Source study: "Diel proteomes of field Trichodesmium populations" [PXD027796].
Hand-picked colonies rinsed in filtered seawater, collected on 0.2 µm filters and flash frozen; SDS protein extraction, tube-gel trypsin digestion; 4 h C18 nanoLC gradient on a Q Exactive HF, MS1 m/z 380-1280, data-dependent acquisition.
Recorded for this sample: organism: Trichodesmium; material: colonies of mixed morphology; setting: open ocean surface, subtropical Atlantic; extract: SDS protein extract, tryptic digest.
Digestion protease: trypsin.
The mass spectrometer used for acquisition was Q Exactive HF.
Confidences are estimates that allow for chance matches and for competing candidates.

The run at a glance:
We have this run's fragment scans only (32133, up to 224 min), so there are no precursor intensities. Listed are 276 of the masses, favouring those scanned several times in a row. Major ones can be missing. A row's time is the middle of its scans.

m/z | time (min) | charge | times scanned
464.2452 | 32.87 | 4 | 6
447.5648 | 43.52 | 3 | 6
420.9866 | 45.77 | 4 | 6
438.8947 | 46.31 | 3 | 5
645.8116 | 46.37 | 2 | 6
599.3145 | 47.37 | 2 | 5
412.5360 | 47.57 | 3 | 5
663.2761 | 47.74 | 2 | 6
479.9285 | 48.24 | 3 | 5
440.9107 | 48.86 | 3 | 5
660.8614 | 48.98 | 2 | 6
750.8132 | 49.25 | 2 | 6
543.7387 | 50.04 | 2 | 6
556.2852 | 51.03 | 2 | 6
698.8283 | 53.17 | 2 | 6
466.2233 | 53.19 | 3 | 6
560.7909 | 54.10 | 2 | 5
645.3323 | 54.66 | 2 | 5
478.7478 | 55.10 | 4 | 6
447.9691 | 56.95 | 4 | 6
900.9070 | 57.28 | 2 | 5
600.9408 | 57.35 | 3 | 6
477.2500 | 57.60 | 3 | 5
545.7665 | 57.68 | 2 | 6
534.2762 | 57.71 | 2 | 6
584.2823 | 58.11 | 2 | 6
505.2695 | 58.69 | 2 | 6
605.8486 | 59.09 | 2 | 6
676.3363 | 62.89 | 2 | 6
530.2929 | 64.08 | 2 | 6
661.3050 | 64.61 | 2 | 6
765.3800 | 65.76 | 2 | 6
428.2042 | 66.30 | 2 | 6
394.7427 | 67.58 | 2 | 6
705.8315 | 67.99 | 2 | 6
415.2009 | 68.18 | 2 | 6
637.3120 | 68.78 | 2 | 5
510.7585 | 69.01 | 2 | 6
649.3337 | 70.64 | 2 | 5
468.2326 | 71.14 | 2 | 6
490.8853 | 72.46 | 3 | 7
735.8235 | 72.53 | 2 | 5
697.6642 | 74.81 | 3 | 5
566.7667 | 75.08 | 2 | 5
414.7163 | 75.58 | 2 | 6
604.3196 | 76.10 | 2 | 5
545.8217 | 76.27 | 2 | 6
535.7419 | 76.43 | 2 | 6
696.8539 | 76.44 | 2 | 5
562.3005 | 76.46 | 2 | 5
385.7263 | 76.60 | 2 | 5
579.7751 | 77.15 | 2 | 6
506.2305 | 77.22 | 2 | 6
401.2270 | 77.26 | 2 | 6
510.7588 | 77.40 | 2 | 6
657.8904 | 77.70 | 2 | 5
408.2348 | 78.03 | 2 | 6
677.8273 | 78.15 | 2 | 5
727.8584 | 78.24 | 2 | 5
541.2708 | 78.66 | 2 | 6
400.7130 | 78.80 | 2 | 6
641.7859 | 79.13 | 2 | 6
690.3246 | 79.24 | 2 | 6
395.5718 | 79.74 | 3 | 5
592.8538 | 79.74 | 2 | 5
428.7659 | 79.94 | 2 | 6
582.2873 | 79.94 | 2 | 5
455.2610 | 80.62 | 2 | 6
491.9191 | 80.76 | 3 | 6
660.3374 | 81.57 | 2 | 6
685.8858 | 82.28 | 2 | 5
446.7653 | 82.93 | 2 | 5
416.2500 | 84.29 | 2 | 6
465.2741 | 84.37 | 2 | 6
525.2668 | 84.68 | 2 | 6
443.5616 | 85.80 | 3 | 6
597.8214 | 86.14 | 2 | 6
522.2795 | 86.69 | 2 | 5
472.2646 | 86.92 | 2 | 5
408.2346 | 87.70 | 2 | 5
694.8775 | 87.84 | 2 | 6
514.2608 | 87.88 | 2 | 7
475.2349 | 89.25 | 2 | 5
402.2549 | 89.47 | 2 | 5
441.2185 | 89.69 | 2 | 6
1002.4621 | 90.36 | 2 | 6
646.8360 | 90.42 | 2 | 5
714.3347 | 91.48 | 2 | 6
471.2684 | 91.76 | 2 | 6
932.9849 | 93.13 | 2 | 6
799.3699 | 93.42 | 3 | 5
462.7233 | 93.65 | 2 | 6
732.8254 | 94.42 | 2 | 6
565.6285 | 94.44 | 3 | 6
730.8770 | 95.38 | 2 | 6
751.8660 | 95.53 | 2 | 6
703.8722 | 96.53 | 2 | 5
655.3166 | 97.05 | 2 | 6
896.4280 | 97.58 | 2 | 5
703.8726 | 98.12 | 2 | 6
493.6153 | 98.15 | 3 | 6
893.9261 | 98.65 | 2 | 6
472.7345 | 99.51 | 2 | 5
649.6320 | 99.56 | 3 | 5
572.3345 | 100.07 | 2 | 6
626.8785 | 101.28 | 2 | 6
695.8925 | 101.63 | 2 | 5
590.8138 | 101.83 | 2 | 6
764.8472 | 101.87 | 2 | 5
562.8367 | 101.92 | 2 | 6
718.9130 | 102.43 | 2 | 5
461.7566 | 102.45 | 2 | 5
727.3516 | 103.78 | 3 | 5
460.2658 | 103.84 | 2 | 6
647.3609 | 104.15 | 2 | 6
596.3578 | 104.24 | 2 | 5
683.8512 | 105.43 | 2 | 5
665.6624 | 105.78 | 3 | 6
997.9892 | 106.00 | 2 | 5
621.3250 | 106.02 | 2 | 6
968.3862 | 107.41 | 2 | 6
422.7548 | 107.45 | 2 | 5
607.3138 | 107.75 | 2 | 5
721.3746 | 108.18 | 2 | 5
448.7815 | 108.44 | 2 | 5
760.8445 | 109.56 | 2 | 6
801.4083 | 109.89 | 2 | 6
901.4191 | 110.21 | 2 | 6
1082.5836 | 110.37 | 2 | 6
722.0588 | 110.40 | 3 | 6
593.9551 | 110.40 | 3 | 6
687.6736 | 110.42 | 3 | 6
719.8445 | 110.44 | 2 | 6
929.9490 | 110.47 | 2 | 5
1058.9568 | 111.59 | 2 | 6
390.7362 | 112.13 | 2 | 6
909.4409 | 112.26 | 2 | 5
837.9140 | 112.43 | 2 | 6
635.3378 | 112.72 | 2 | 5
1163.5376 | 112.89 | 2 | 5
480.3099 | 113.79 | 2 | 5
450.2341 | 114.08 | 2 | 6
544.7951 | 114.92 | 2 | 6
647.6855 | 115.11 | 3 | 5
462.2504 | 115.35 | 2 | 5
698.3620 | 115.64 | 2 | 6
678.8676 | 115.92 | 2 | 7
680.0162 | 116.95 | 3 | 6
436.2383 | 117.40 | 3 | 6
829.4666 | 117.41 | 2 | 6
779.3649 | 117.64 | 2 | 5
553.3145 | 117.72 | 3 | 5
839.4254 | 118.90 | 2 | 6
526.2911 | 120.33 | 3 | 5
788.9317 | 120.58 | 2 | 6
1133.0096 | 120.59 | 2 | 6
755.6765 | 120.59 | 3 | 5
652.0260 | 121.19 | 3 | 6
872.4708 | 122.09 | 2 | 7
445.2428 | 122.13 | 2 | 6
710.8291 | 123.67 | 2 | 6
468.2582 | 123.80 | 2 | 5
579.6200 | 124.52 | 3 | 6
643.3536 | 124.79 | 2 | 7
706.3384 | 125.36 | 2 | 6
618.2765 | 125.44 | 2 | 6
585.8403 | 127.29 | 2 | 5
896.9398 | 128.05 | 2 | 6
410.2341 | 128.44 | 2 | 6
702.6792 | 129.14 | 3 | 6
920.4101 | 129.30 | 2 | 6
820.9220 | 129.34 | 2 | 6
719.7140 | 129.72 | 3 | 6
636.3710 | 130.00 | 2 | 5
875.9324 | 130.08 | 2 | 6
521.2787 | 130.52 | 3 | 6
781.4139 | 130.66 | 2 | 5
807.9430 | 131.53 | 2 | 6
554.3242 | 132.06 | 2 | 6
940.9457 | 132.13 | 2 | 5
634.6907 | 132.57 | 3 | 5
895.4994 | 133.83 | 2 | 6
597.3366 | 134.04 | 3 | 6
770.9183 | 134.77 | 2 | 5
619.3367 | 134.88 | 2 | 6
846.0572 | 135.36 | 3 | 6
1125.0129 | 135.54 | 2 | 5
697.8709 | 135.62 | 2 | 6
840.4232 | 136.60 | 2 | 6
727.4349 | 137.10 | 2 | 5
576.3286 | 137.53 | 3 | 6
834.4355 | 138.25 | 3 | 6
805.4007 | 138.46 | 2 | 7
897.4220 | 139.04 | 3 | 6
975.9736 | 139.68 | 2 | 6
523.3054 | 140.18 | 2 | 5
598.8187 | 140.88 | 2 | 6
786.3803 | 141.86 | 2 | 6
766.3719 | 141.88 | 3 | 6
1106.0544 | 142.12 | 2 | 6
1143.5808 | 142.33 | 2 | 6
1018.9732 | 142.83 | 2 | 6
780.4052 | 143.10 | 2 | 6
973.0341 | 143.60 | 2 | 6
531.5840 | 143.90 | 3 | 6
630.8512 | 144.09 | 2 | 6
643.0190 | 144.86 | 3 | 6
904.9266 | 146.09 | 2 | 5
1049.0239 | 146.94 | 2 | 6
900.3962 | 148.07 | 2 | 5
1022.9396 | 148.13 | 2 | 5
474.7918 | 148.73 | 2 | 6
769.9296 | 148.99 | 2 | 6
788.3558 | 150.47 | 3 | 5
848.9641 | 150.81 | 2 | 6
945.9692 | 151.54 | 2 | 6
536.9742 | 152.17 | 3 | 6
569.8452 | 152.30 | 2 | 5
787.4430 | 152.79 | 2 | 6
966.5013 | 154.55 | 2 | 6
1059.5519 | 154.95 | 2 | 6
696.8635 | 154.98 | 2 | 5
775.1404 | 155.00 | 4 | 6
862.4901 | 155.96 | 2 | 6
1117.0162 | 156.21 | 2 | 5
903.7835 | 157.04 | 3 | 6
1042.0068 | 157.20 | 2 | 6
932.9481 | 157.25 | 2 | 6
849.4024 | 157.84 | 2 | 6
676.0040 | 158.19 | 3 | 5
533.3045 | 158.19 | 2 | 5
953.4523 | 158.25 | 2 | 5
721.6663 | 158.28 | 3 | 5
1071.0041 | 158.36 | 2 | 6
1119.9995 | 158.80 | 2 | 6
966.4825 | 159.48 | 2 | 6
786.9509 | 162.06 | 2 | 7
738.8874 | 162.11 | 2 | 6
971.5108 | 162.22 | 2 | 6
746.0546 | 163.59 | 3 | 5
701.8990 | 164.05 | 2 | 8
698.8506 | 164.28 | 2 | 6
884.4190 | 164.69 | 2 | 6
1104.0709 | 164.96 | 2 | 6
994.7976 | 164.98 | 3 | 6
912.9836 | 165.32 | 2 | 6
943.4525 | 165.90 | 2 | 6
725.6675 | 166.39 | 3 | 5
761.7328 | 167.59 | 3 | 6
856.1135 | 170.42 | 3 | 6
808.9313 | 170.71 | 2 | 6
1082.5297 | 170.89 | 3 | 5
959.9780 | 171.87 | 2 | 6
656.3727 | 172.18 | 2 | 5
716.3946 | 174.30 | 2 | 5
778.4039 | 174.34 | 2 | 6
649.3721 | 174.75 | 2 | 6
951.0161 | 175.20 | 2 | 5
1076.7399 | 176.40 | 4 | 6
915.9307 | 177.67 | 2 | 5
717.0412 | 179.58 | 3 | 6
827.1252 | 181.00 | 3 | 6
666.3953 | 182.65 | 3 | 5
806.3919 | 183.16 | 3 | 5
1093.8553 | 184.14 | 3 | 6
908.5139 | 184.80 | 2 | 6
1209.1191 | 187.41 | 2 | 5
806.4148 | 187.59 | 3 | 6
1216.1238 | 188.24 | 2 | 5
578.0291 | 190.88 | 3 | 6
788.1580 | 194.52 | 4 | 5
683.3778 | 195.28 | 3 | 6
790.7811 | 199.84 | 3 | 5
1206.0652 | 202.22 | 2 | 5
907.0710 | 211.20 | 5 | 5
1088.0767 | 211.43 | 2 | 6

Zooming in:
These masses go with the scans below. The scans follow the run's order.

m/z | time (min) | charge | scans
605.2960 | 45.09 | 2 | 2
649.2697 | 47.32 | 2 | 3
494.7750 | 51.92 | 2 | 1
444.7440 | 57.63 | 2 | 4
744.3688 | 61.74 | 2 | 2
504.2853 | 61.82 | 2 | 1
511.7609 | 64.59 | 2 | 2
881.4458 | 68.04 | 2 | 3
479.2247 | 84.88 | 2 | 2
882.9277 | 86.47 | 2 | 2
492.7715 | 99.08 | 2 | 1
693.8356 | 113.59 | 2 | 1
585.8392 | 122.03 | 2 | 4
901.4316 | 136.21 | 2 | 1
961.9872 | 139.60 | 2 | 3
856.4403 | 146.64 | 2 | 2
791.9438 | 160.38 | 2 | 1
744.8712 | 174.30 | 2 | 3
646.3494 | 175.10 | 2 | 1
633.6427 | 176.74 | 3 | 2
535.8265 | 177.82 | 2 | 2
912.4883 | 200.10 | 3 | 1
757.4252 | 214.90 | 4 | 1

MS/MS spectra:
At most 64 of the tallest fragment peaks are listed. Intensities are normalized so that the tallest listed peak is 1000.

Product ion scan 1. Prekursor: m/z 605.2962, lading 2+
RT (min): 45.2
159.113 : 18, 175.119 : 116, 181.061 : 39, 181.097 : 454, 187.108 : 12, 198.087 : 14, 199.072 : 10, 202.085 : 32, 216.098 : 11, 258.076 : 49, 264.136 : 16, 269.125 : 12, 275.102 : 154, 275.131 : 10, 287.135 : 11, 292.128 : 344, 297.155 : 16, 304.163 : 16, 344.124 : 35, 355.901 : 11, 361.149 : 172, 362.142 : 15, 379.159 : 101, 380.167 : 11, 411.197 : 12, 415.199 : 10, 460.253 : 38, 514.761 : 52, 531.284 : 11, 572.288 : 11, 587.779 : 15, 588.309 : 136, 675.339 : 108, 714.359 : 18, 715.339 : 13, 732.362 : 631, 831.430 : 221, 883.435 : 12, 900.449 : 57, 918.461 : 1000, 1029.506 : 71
Possible sequences:
#1 YQSVGSGAGVER, 0.99
Peak identities:
- int. SV-CO, 159.113
- y1, 175.119
- int. SV, 187.108
- int. QS-H2O, 198.087
- int. QS, 216.098
- a2, 264.136
- b2-NH3, 275.102
- y2-NH3, 287.135
- b2, 292.128
- y2, 304.163
- b3-H2O, 361.149
- b3, 379.159
- y4, 460.253
- y11-H2O^2+, 514.761
- y5, 531.284
- y6, 588.309
- y7, 675.339
- y8-NH3, 715.339
- y8, 732.362
- y9, 831.430
- y10-H2O, 900.449
- y10, 918.461

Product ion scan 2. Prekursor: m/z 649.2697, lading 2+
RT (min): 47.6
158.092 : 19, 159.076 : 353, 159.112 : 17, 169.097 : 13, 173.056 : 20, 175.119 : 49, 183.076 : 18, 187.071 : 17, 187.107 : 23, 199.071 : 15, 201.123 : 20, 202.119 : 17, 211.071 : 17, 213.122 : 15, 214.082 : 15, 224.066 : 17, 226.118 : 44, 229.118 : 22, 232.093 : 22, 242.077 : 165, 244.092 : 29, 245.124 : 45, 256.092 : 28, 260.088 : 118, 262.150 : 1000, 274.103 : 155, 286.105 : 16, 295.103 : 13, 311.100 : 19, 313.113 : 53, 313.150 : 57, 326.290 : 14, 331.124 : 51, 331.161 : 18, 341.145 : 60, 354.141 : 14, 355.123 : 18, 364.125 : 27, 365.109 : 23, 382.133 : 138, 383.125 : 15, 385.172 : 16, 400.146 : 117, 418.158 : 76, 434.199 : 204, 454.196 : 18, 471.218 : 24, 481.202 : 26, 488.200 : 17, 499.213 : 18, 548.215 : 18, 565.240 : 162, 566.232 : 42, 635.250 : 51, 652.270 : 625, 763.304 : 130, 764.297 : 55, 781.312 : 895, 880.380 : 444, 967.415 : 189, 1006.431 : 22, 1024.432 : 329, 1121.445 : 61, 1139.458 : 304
Possible sequences:
#1 SADGSVESMGDSR, 0.99
Peak identities:
- y1-NH3, 158.092
- b2, 159.076
- int. SV-CO, 159.112
- int. SV-H2O, 169.097
- int. DG, 173.056
- y1, 175.119
- int. AD, 187.071
- int. SV, 187.107
- int. VE-CO, 201.123
- int. VE, 229.118
- int. DGS-H2O, 242.077
- int. ADG, 244.092
- y2-NH3, 245.124
- b3-H2O, 256.092
- int. DGS, 260.088
- y2, 262.150
- b3, 274.103
- b4-H2O, 313.113
- b4, 331.124
- b5-H2O, 400.146
- b5, 418.158
- y4, 434.199
- b6-H2O, 499.213
- y5-NH3, 548.215
- y5, 565.240
- y6-NH3, 635.250
- y6, 652.270
- y7-H2O, 763.304
- y7, 781.312
- y8, 880.380
- y9, 967.415
- y10-H2O, 1006.431
- y10, 1024.432
- y11-H2O, 1121.445
- y11, 1139.458

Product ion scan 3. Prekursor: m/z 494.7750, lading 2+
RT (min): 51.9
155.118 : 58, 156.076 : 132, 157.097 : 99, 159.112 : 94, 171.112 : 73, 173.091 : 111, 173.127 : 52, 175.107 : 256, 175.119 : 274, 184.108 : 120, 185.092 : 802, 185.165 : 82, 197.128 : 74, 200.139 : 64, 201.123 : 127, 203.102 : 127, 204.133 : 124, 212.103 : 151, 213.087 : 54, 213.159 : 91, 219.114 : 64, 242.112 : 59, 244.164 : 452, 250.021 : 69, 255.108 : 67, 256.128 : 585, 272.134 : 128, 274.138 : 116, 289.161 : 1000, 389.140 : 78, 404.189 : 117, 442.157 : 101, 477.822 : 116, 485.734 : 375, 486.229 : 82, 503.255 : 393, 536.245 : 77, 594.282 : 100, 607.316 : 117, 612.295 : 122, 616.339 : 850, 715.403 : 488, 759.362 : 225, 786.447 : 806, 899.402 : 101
Possible sequences:
#1 TTAVLVDNR, 0.99
Peak identities:
- int. AV, 171.112
- int. TA, 173.091
- a2, 175.107
- y1, 175.119
- b2-H2O, 185.092
- int. VL-CO, 185.165
- b2, 203.102
- int. VL, 213.159
- b3-H2O, 256.128
- y2-NH3, 272.134
- b3, 274.138
- y2, 289.161
- y3, 404.189
- y4-NH3, 486.229
- y4, 503.255
- y5, 616.339
- y6, 715.403
- y7, 786.447

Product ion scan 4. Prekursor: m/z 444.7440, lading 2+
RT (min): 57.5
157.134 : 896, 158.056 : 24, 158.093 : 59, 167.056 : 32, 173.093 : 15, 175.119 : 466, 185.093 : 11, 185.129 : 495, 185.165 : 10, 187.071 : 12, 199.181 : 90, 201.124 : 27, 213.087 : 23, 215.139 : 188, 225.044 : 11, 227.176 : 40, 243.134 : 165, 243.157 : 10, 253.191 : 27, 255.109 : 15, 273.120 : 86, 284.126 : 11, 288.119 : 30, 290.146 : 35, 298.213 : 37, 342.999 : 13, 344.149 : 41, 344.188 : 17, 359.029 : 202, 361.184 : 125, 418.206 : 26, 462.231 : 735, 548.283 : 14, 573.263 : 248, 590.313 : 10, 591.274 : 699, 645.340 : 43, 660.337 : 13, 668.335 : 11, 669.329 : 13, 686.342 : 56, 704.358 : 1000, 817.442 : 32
Possible sequences: no peptide assigned

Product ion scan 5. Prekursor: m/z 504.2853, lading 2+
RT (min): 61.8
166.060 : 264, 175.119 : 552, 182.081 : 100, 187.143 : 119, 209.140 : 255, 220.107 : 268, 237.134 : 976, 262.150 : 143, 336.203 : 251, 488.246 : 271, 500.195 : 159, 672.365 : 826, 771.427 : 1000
Possible sequences:
#1 VHVAIPESR, 0.99
Peak identities:
- y1, 175.119
- a2, 209.140
- b2, 237.134
- y2, 262.150
- b3, 336.203
- y4, 488.246
- y6, 672.365
- y7, 771.427

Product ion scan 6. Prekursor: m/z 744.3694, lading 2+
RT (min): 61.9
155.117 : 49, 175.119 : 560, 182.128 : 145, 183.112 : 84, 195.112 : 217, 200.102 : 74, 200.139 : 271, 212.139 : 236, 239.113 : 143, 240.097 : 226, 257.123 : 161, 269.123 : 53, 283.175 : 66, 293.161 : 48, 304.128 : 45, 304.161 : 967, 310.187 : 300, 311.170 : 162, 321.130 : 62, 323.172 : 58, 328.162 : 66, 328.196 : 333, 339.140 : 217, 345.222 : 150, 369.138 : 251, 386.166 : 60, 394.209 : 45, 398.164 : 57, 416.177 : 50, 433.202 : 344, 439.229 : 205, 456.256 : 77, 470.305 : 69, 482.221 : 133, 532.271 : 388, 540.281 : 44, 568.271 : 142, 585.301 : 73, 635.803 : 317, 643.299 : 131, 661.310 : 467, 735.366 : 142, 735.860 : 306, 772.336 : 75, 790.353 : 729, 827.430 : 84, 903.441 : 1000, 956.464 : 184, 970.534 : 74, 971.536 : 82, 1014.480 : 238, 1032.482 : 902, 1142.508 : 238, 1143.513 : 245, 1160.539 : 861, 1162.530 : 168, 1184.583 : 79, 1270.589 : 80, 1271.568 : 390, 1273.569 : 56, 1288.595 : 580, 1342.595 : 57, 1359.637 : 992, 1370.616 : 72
Possible sequences: unassigned

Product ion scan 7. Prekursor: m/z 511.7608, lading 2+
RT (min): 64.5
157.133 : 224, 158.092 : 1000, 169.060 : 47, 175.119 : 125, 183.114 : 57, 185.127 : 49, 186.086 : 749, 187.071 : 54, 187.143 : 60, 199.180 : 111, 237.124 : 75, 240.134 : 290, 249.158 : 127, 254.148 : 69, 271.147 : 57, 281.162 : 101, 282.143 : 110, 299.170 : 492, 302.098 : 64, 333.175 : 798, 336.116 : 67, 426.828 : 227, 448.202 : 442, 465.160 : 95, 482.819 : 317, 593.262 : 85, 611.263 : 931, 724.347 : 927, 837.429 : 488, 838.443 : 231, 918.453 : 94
Possible sequences:
#1 NAIIYDGEK, 0.99
Peak identities:
- int. AI-CO, 157.133
- a2, 158.092
- b2-NH3, 169.060
- int. AI, 185.127
- b2, 186.086
- int. GE, 187.071
- b3-H2O, 281.162
- b3-NH3, 282.143
- b3, 299.170
- int. DGE, 302.098
- y3, 333.175
- int. YDG, 336.116
- y4, 448.202
- int. YDGE, 465.160
- y5, 611.263
- y6, 724.347
- y7, 837.429

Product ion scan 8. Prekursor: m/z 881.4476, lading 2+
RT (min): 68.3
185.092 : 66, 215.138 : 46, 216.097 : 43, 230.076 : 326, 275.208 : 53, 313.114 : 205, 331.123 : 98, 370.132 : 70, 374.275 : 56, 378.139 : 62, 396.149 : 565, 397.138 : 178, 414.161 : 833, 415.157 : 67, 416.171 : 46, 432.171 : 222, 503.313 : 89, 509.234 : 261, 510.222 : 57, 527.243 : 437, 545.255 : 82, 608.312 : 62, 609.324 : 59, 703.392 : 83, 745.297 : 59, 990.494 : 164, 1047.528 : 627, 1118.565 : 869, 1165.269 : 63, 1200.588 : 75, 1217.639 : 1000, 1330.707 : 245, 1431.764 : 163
Possible sequences: not identified

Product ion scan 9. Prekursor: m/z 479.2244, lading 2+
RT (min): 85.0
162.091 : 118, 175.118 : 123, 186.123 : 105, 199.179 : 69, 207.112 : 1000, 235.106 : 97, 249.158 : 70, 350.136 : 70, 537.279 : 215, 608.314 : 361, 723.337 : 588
Possible sequences:
#1 SFDASQFR, 0.99
Peak identities:
- y1, 175.118
- a2, 207.112
- b2, 235.106
- b3, 350.136
- y4, 537.279
- y5, 608.314
- y6, 723.337

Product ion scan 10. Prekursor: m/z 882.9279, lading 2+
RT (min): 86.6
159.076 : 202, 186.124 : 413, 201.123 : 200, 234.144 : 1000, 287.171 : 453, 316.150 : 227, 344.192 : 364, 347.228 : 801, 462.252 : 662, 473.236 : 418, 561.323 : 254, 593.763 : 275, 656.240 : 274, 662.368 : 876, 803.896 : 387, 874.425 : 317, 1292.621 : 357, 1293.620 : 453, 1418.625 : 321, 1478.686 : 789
Possible sequences: unidentified

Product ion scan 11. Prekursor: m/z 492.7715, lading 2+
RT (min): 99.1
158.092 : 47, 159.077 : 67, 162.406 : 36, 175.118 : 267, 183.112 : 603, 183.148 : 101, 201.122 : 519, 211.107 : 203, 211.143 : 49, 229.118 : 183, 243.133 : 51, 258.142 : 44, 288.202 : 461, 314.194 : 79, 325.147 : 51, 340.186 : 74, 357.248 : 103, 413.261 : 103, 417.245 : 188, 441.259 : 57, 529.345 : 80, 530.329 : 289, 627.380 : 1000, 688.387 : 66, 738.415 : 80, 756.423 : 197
Possible sequences:
#1 EVEPLELR, 0.99
Peak identities:
- y1-NH3, 158.092
- y1, 175.118
- int. PL-CO, 183.148
- a2, 201.122
- b2-H2O, 211.107
- int. PL, 211.143
- b2, 229.118
- int. LE, 243.133
- y2, 288.202
- y5^2+, 314.194
- int. EPL, 340.186
- y3, 417.245
- y4, 530.329
- y5, 627.380
- y6-H2O, 738.415
- y6, 756.423

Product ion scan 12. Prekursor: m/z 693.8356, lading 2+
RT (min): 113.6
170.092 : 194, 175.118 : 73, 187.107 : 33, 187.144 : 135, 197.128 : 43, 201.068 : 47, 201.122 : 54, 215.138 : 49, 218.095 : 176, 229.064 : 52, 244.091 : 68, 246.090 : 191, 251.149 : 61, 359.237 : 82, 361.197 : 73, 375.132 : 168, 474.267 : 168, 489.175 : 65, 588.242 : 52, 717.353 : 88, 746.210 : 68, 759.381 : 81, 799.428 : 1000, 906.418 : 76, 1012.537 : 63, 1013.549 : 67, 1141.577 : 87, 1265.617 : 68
Possible sequences:
#1 NMENVPIDDAIR, 0.99
Peak identities:
- y1, 175.118
- int. VP, 197.128
- a2, 218.095
- b2-NH3, 229.064
- int. EN, 244.091
- b2, 246.090
- y3, 359.237
- b3, 375.132
- y4, 474.267
- b4, 489.175
- b5, 588.242
- y7, 799.428
- y9, 1012.537
- y9 iso1, 1013.549
- y10, 1141.577

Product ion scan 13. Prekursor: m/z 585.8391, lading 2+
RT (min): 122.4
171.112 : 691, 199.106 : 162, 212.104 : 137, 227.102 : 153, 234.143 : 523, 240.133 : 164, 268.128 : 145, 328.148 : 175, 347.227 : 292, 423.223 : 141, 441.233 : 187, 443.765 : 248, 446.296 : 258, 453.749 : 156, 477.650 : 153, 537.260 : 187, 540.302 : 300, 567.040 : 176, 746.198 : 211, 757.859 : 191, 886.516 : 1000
Possible sequences: unknown

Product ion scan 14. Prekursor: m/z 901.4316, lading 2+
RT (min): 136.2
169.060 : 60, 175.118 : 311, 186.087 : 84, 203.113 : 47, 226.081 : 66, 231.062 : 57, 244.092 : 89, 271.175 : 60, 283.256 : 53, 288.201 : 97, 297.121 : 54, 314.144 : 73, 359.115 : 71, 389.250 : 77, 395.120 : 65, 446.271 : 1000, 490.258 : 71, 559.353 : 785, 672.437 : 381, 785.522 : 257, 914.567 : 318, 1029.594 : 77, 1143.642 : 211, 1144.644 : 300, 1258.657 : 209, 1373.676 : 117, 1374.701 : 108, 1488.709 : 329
Possible sequences:
#1 ANQDDDNDELIIGTIR, 0.99
Peak identities:
- b2-NH3, 169.060
- y1, 175.118
- b2, 186.087
- int. DD, 231.062
- int. QD, 244.092
- y2-NH3, 271.175
- y2, 288.201
- b3-NH3, 297.121
- b3, 314.144
- y3, 389.250
- y4, 446.271
- y5, 559.353
- y6, 672.437
- y7, 785.522
- y8, 914.567
- y9, 1029.594
- y10, 1143.642
- y10 iso1, 1144.644
- y11, 1258.657
- y12, 1373.676
- y13, 1488.709

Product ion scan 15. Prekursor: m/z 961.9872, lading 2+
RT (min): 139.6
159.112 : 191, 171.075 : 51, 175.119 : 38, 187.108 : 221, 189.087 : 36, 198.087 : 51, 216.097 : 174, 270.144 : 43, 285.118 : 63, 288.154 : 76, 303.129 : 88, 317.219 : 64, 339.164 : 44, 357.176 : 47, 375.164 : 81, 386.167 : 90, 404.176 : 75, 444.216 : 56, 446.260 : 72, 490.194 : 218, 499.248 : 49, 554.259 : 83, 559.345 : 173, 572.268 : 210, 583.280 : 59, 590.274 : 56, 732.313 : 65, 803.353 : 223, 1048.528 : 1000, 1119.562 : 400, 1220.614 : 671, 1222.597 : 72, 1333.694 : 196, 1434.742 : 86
Possible sequences:
#1 SVTSNTLTAPYNDLEAVK, 0.99
Peak identities:
- a2, 159.112
- int. TS-H2O, 171.075
- b2, 187.108
- int. TS, 189.087
- int. NT-H2O, 198.087
- int. NT, 216.097
- b3-H2O, 270.144
- int. TSN-H2O, 285.118
- b3, 288.154
- int. TSN, 303.129
- y3, 317.219
- b4-H2O, 357.176
- int. PYN, 375.164
- int. TSNT, 404.176
- y4, 446.260
- int. PYND, 490.194
- y5, 559.345
- b6-H2O, 572.268
- b6, 590.274
- y9, 1048.528
- y10, 1119.562
- y11, 1220.614
- y12, 1333.694
- y13, 1434.742

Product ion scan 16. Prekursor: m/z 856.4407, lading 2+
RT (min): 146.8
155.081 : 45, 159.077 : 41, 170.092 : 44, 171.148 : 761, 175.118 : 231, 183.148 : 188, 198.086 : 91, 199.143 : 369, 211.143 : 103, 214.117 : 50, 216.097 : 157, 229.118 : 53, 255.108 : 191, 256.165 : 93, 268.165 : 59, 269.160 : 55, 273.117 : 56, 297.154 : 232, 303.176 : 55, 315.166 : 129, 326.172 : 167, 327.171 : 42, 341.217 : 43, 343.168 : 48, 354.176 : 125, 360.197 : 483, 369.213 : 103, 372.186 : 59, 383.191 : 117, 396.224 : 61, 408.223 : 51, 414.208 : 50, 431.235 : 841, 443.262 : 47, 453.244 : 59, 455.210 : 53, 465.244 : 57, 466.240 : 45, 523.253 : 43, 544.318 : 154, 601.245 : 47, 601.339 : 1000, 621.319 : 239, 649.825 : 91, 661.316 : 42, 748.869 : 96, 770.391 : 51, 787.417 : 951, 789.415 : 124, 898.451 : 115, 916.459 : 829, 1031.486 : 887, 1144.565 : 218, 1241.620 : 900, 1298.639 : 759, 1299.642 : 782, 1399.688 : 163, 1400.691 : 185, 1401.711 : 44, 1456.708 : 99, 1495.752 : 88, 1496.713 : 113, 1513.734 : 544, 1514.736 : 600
Possible sequences:
#1 VVGGTGPLDEWGIAGQR, 0.99
Peak identities:
- int. GP, 155.081
- int. GT, 159.077
- a2, 171.148
- y1, 175.118
- int. PL-CO, 183.148
- int. GGT-H2O, 198.086
- b2, 199.143
- int. PL, 211.143
- int. VGG, 214.117
- int. GGT, 216.097
- int. LD, 229.118
- b3, 256.165
- int. GPL, 268.165
- int. GGTG, 273.117
- y2, 303.176
- int. VGGT, 315.166
- int. PLD, 326.172
- y3-NH3, 343.168
- y3, 360.197
- int. TGPL, 369.213
- int. GPLD, 383.191
- b5-H2O, 396.224
- y4-NH3, 414.208
- y4, 431.235
- b6-H2O, 453.244
- int. PLDE, 455.210
- y5, 544.318
- y6, 601.339
- y11^2+, 621.319
- y12^2+, 649.825
- y7-NH3, 770.391
- y7, 787.417
- y8-H2O, 898.451
- y8, 916.459
- y9, 1031.486
- y10, 1144.565
- y11, 1241.620
- y12, 1298.639
- y12 iso1, 1299.642
- y13, 1399.688
- y13 iso1, 1400.691
- y14, 1456.708
- y15-NH3, 1496.713
- y15, 1513.734
- y15 iso1, 1514.736

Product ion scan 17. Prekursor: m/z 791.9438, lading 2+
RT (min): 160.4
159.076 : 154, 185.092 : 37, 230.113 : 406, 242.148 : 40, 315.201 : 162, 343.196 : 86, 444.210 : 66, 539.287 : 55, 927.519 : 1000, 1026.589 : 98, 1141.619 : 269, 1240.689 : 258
Possible sequences:
#1 TGAIVDVP[Oxidation]VGEAILGR, 0.35
Peak identities:
- b2, 159.076
- b3, 230.113
- int. GAI, 242.148
- a4, 315.201
- b4, 343.196
- b6-H2O, 539.287
- y9, 927.519
- y10, 1026.589
- y11, 1141.619
- y12, 1240.689

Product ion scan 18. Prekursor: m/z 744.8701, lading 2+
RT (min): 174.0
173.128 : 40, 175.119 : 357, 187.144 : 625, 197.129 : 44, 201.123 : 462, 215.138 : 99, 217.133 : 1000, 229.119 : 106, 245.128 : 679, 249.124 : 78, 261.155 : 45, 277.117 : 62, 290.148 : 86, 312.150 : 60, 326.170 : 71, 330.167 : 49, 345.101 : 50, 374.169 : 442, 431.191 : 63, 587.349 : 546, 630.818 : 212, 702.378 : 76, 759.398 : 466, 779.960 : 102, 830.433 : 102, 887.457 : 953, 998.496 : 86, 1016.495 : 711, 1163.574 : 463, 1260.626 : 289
Possible sequences:
#1 DLPFEGAGDALLDR, 0.99
Peak identities:
- y1, 175.119
- a2, 201.123
- int. PF-CO, 217.133
- b2, 229.119
- int. PF, 245.128
- int. FE-CO, 249.124
- int. FE, 277.117
- y2, 290.148
- b3, 326.170
- int. PFE, 374.169
- int. PFEG, 431.191
- y5, 587.349
- y12^2+, 630.818
- y6, 702.378
- y7, 759.398
- y8, 830.433
- y9, 887.457
- y10-H2O, 998.496
- y10, 1016.495
- y11, 1163.574
- y12, 1260.626

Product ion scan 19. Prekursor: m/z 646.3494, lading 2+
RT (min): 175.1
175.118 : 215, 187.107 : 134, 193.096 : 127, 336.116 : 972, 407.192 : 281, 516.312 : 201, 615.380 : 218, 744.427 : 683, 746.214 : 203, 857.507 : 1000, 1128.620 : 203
Possible sequences:
#1 YGDVLEVIVER, 0.99
Peak identities:
- y1, 175.118
- a2, 193.096
- b3, 336.116
- y4, 516.312
- y5, 615.380
- y6, 744.427
- y7, 857.507
- y10, 1128.620

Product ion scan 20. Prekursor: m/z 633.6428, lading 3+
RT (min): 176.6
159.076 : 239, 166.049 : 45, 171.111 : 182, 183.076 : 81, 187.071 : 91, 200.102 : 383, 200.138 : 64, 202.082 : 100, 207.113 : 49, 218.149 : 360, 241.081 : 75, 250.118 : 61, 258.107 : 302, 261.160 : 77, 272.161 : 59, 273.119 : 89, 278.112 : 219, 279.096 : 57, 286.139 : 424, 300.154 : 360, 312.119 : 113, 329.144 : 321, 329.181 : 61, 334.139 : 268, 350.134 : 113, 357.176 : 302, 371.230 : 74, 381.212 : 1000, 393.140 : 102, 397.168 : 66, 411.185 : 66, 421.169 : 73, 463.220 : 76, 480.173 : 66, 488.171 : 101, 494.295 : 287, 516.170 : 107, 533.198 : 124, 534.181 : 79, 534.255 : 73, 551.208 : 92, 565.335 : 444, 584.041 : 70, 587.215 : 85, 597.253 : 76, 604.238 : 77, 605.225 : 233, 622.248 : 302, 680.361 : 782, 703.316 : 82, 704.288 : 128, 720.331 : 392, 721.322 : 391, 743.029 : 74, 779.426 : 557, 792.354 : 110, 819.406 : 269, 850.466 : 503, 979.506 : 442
Possible sequences:
#1 ASNYDAVAQEAVDAIYAK, 0.99
Peak identities:
- b2, 159.076
- int. AV, 171.111
- int. DA, 187.071
- int. AQ, 200.102
- y2-H2O, 200.138
- int. SN, 202.082
- y2, 218.149
- int. NY-CO, 250.118
- int. QE, 258.107
- b3, 273.119
- int. NY, 278.112
- int. YD, 279.096
- int. DAV, 286.139
- int. EAV, 300.154
- int. AQE, 329.144
- int. YDA, 350.134
- int. DAVA, 357.176
- y3, 381.212
- int. NYD, 393.140
- int. DAIY, 463.220
- int. SNYD, 480.173
- y4, 494.295
- b5-H2O, 533.198
- b5-NH3, 534.181
- b5, 551.208
- y5, 565.335
- b6-H2O, 604.238
- b6-NH3, 605.225
- b6, 622.248
- y6, 680.361
- b7-NH3, 704.288
- b7, 721.322
- y7, 779.426
- b8, 792.354
- y8, 850.466
- y9, 979.506

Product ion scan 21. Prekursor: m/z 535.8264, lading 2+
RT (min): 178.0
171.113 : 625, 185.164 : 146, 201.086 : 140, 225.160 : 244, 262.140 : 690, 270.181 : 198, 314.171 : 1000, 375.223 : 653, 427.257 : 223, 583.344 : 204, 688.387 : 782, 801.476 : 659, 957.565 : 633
Possible sequences:
#1 IGVIEALLDK, 0.80
#2 IGVLEALIDK, 0.15
Mass alone cannot separate the I and L versions.
Peak identities (top candidate):
- b2, 171.113
- int. EA, 201.086
- y2, 262.140
- b3, 270.181
- int. IEA, 314.171
- y3, 375.223
- int. IEAL, 427.257
- b6, 583.344
- y6, 688.387
- y7, 801.476
- y9, 957.565

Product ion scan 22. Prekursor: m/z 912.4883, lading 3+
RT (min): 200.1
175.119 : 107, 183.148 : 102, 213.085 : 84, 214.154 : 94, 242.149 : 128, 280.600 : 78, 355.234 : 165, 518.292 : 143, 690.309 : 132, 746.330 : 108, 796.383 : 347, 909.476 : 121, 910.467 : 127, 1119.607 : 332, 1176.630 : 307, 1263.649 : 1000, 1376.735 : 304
Possible sequences:
#1 QLILTTPDLSNYISGPILYDETIR, 0.90
Peak identities:
- y1, 175.119
- int. PD, 213.085
- a2, 214.154
- b2, 242.149
- b3, 355.234
- y4, 518.292
- int. PDLSNY, 690.309
- y6, 796.383
- y7, 909.476
- y9, 1119.607
- y10, 1176.630
- y11, 1263.649
- y12, 1376.735

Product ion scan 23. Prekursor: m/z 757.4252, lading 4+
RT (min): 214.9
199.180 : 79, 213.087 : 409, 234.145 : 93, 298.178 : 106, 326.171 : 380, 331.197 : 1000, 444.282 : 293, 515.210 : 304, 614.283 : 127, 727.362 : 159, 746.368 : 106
Possible sequences:
#1 VDDANVIIPDILASNGVIHVIDSVIIPSK, 0.60
Peak identities:
- int. PD, 213.087
- y2, 234.145
- int. IPS, 298.178
- int. IPD, 326.171
- y3, 331.197
- y4, 444.282
- b5, 515.210
- b6, 614.283
- b7, 727.362

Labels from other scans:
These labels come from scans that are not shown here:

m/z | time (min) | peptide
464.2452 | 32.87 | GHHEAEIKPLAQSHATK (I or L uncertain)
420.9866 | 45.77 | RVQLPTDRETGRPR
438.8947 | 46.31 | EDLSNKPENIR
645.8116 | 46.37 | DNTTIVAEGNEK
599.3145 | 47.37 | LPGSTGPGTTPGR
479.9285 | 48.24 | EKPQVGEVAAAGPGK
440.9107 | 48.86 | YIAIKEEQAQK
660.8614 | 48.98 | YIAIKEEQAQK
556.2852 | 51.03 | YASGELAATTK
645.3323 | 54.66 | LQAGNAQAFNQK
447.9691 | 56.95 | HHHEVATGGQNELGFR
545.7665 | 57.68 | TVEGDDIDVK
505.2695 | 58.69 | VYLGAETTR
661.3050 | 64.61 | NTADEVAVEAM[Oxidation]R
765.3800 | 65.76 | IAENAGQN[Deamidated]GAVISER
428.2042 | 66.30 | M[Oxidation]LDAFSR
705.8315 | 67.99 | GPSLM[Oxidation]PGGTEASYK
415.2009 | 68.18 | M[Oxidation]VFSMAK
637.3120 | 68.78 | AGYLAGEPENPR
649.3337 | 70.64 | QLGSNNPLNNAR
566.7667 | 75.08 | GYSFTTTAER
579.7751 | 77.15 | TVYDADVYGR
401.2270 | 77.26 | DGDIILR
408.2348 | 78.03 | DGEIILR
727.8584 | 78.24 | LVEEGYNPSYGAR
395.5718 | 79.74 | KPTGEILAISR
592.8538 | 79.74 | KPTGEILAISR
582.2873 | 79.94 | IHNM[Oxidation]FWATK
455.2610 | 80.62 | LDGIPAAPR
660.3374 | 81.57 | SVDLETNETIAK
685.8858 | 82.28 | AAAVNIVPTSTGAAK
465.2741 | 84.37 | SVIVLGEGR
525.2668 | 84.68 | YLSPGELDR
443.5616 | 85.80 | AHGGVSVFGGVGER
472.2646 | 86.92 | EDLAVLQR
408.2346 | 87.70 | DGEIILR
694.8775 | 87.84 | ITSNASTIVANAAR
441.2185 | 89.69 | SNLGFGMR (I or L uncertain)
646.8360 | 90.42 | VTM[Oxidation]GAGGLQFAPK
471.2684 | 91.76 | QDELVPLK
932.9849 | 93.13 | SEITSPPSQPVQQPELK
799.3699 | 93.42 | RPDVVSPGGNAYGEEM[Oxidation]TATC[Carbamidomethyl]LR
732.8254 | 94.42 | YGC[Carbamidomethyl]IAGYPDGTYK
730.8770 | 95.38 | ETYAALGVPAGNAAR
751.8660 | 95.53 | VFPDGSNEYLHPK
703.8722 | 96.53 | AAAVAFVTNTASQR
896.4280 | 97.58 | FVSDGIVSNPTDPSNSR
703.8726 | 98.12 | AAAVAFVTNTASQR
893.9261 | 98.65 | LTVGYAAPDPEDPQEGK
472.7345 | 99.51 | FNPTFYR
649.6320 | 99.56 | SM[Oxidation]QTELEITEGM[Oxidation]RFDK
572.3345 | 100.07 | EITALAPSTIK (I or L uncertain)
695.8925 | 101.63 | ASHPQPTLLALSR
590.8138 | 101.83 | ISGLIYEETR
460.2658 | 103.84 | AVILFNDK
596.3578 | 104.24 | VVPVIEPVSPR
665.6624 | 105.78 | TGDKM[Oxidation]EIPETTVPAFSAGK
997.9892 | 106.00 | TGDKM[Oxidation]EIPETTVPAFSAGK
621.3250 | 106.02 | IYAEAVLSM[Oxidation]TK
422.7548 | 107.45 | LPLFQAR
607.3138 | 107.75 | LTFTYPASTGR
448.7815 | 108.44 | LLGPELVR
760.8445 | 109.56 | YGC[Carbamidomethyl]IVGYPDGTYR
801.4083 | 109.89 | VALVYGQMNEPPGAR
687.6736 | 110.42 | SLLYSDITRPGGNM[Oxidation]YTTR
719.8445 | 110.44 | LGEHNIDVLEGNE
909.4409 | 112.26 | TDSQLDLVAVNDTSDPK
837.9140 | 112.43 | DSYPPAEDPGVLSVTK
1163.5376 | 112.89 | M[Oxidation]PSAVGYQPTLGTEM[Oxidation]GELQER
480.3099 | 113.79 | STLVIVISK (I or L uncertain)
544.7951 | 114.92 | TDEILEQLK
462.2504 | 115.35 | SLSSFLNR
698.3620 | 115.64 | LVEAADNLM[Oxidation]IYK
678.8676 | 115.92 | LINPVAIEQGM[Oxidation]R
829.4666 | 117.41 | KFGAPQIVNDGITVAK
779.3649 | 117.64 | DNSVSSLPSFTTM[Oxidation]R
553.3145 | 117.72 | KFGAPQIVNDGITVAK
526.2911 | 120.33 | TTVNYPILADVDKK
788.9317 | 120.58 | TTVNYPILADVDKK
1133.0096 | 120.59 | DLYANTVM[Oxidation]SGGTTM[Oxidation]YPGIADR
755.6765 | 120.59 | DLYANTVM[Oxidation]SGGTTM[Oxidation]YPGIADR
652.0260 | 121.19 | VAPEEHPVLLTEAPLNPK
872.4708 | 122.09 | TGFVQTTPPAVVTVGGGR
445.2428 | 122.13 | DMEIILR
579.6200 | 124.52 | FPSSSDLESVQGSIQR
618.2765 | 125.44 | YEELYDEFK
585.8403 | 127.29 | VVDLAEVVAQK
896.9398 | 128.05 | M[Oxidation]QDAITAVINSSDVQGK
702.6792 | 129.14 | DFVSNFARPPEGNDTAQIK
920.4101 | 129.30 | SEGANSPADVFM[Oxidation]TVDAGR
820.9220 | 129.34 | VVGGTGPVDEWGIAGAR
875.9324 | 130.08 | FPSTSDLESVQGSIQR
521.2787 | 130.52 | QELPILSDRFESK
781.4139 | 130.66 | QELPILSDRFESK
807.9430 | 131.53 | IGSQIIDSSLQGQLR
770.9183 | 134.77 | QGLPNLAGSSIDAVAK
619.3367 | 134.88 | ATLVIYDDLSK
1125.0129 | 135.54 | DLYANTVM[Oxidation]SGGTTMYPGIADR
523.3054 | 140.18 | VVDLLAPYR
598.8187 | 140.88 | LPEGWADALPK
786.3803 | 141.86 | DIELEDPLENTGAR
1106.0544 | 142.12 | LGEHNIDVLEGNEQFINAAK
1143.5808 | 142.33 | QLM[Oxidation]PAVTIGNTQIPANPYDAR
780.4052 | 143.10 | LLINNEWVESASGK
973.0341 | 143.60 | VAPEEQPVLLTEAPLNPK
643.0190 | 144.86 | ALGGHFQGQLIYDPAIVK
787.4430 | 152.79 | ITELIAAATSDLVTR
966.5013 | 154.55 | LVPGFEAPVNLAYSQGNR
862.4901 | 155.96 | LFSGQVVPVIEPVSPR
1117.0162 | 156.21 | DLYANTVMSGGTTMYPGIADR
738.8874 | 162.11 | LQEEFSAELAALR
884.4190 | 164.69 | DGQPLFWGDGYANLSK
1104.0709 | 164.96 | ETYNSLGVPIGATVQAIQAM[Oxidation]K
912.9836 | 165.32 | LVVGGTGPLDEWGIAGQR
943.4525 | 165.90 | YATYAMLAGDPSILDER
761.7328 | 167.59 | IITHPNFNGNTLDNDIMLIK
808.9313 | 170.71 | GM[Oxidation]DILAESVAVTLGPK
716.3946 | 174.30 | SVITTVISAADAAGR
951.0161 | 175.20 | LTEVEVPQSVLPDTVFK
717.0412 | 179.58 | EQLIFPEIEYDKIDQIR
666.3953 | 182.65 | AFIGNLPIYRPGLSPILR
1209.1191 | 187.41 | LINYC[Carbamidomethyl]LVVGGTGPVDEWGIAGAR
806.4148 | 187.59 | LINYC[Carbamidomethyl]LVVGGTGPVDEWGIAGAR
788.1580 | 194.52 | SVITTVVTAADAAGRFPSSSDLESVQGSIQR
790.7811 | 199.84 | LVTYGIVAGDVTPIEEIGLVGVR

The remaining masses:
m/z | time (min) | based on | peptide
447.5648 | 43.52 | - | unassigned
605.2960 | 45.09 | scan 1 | YQSVGSGAGVER
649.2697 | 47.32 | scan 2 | SADGSVESMGDSR
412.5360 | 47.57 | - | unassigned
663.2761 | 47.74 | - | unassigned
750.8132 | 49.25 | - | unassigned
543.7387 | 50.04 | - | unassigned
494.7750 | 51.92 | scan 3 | TTAVLVDNR
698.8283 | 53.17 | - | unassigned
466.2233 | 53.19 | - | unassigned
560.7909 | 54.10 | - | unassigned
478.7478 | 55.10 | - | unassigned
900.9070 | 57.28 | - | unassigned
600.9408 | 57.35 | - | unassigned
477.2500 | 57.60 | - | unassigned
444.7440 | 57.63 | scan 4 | unassigned
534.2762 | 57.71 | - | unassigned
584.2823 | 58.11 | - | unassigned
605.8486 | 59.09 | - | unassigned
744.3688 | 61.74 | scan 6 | unassigned
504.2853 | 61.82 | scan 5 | VHVAIPESR
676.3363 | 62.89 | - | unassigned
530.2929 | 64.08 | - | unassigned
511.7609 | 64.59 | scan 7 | NAIIYDGEK
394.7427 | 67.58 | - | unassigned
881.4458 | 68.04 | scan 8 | unassigned
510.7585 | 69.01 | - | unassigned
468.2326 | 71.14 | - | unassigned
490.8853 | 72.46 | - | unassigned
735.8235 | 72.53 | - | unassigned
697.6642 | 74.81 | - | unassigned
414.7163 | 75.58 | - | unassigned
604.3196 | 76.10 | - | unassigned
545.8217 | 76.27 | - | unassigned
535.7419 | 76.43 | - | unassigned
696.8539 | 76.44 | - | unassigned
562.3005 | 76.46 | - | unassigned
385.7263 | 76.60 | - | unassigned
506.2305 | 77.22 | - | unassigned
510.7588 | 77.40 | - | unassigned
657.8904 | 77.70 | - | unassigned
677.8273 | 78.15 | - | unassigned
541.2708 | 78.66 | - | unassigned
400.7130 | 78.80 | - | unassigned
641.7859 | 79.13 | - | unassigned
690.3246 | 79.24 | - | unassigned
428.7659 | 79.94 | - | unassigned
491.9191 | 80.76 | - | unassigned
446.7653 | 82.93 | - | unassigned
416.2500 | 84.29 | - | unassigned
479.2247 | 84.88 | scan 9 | SFDASQFR
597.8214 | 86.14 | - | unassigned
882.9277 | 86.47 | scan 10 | unassigned
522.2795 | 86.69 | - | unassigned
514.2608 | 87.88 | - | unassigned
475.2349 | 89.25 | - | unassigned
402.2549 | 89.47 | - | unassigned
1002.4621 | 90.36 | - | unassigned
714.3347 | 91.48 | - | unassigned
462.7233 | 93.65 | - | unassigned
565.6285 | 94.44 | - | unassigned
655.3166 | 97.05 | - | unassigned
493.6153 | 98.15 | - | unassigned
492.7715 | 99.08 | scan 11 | EVEPLELR
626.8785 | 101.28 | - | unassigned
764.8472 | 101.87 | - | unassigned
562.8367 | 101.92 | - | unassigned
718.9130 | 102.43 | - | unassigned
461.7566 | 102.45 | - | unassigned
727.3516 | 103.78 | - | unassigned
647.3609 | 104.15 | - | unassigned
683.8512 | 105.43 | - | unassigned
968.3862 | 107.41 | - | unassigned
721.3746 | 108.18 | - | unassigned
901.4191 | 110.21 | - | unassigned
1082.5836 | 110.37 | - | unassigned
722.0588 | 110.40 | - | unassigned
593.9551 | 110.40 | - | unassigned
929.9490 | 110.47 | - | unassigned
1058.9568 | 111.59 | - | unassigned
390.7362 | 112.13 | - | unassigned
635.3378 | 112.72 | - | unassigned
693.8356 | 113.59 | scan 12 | NMENVPIDDAIR
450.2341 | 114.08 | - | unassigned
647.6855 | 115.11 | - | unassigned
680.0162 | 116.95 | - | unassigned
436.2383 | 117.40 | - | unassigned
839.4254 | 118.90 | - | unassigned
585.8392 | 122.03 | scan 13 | unassigned
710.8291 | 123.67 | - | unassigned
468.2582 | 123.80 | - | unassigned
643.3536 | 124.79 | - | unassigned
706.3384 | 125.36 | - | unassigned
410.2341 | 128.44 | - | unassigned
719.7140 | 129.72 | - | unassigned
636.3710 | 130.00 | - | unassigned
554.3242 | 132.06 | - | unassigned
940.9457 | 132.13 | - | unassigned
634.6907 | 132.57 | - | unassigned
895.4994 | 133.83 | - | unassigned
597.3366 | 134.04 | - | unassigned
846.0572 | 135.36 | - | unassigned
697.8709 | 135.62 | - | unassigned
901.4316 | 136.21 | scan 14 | ANQDDDNDELIIGTIR
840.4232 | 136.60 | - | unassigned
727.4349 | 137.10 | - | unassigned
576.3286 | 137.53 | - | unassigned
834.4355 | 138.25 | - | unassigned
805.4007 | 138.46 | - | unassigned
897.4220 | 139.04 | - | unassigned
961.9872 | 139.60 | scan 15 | SVTSNTLTAPYNDLEAVK
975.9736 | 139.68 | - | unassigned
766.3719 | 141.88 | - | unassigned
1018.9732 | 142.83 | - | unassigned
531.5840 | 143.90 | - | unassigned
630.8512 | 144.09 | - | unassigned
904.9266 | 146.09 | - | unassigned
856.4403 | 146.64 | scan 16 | VVGGTGPLDEWGIAGQR
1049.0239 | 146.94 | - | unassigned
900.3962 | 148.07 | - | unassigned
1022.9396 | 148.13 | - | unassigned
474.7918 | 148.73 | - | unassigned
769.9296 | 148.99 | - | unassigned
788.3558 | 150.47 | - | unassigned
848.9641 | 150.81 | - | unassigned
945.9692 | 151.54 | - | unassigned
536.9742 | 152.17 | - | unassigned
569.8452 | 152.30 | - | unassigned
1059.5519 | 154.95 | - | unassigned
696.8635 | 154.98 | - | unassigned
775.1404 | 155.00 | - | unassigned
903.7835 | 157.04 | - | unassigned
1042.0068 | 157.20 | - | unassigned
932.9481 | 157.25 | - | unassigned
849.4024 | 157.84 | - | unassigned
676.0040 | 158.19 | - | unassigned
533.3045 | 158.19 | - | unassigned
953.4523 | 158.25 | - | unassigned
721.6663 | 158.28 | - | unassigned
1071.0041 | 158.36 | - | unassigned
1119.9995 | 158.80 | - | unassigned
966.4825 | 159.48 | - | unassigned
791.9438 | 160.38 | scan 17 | TGAIVDVP[Oxidation]VGEAILGR (only a guess)
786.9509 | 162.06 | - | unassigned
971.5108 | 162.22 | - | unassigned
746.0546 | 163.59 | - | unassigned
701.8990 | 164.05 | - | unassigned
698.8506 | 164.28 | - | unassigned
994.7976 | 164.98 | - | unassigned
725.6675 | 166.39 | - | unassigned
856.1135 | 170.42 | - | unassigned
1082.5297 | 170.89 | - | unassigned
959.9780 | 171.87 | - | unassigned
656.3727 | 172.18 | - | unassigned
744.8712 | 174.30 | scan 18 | DLPFEGAGDALLDR
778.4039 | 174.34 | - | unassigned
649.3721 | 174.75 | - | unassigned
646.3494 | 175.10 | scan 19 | YGDVLEVIVER
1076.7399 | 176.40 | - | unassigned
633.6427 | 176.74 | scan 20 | ASNYDAVAQEAVDAIYAK
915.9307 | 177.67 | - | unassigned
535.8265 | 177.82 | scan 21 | IGVIEALLDK (I or L uncertain)
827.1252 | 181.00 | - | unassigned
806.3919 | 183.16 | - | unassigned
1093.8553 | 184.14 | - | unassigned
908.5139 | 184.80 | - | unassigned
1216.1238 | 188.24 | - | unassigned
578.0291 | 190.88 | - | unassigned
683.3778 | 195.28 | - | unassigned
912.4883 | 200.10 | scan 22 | QLILTTPDLSNYISGPILYDETIR
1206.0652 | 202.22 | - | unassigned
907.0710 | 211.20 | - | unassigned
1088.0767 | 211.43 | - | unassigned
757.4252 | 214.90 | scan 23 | VDDANVIIPDILASNGVIHVIDSVIIPSK (uncertain)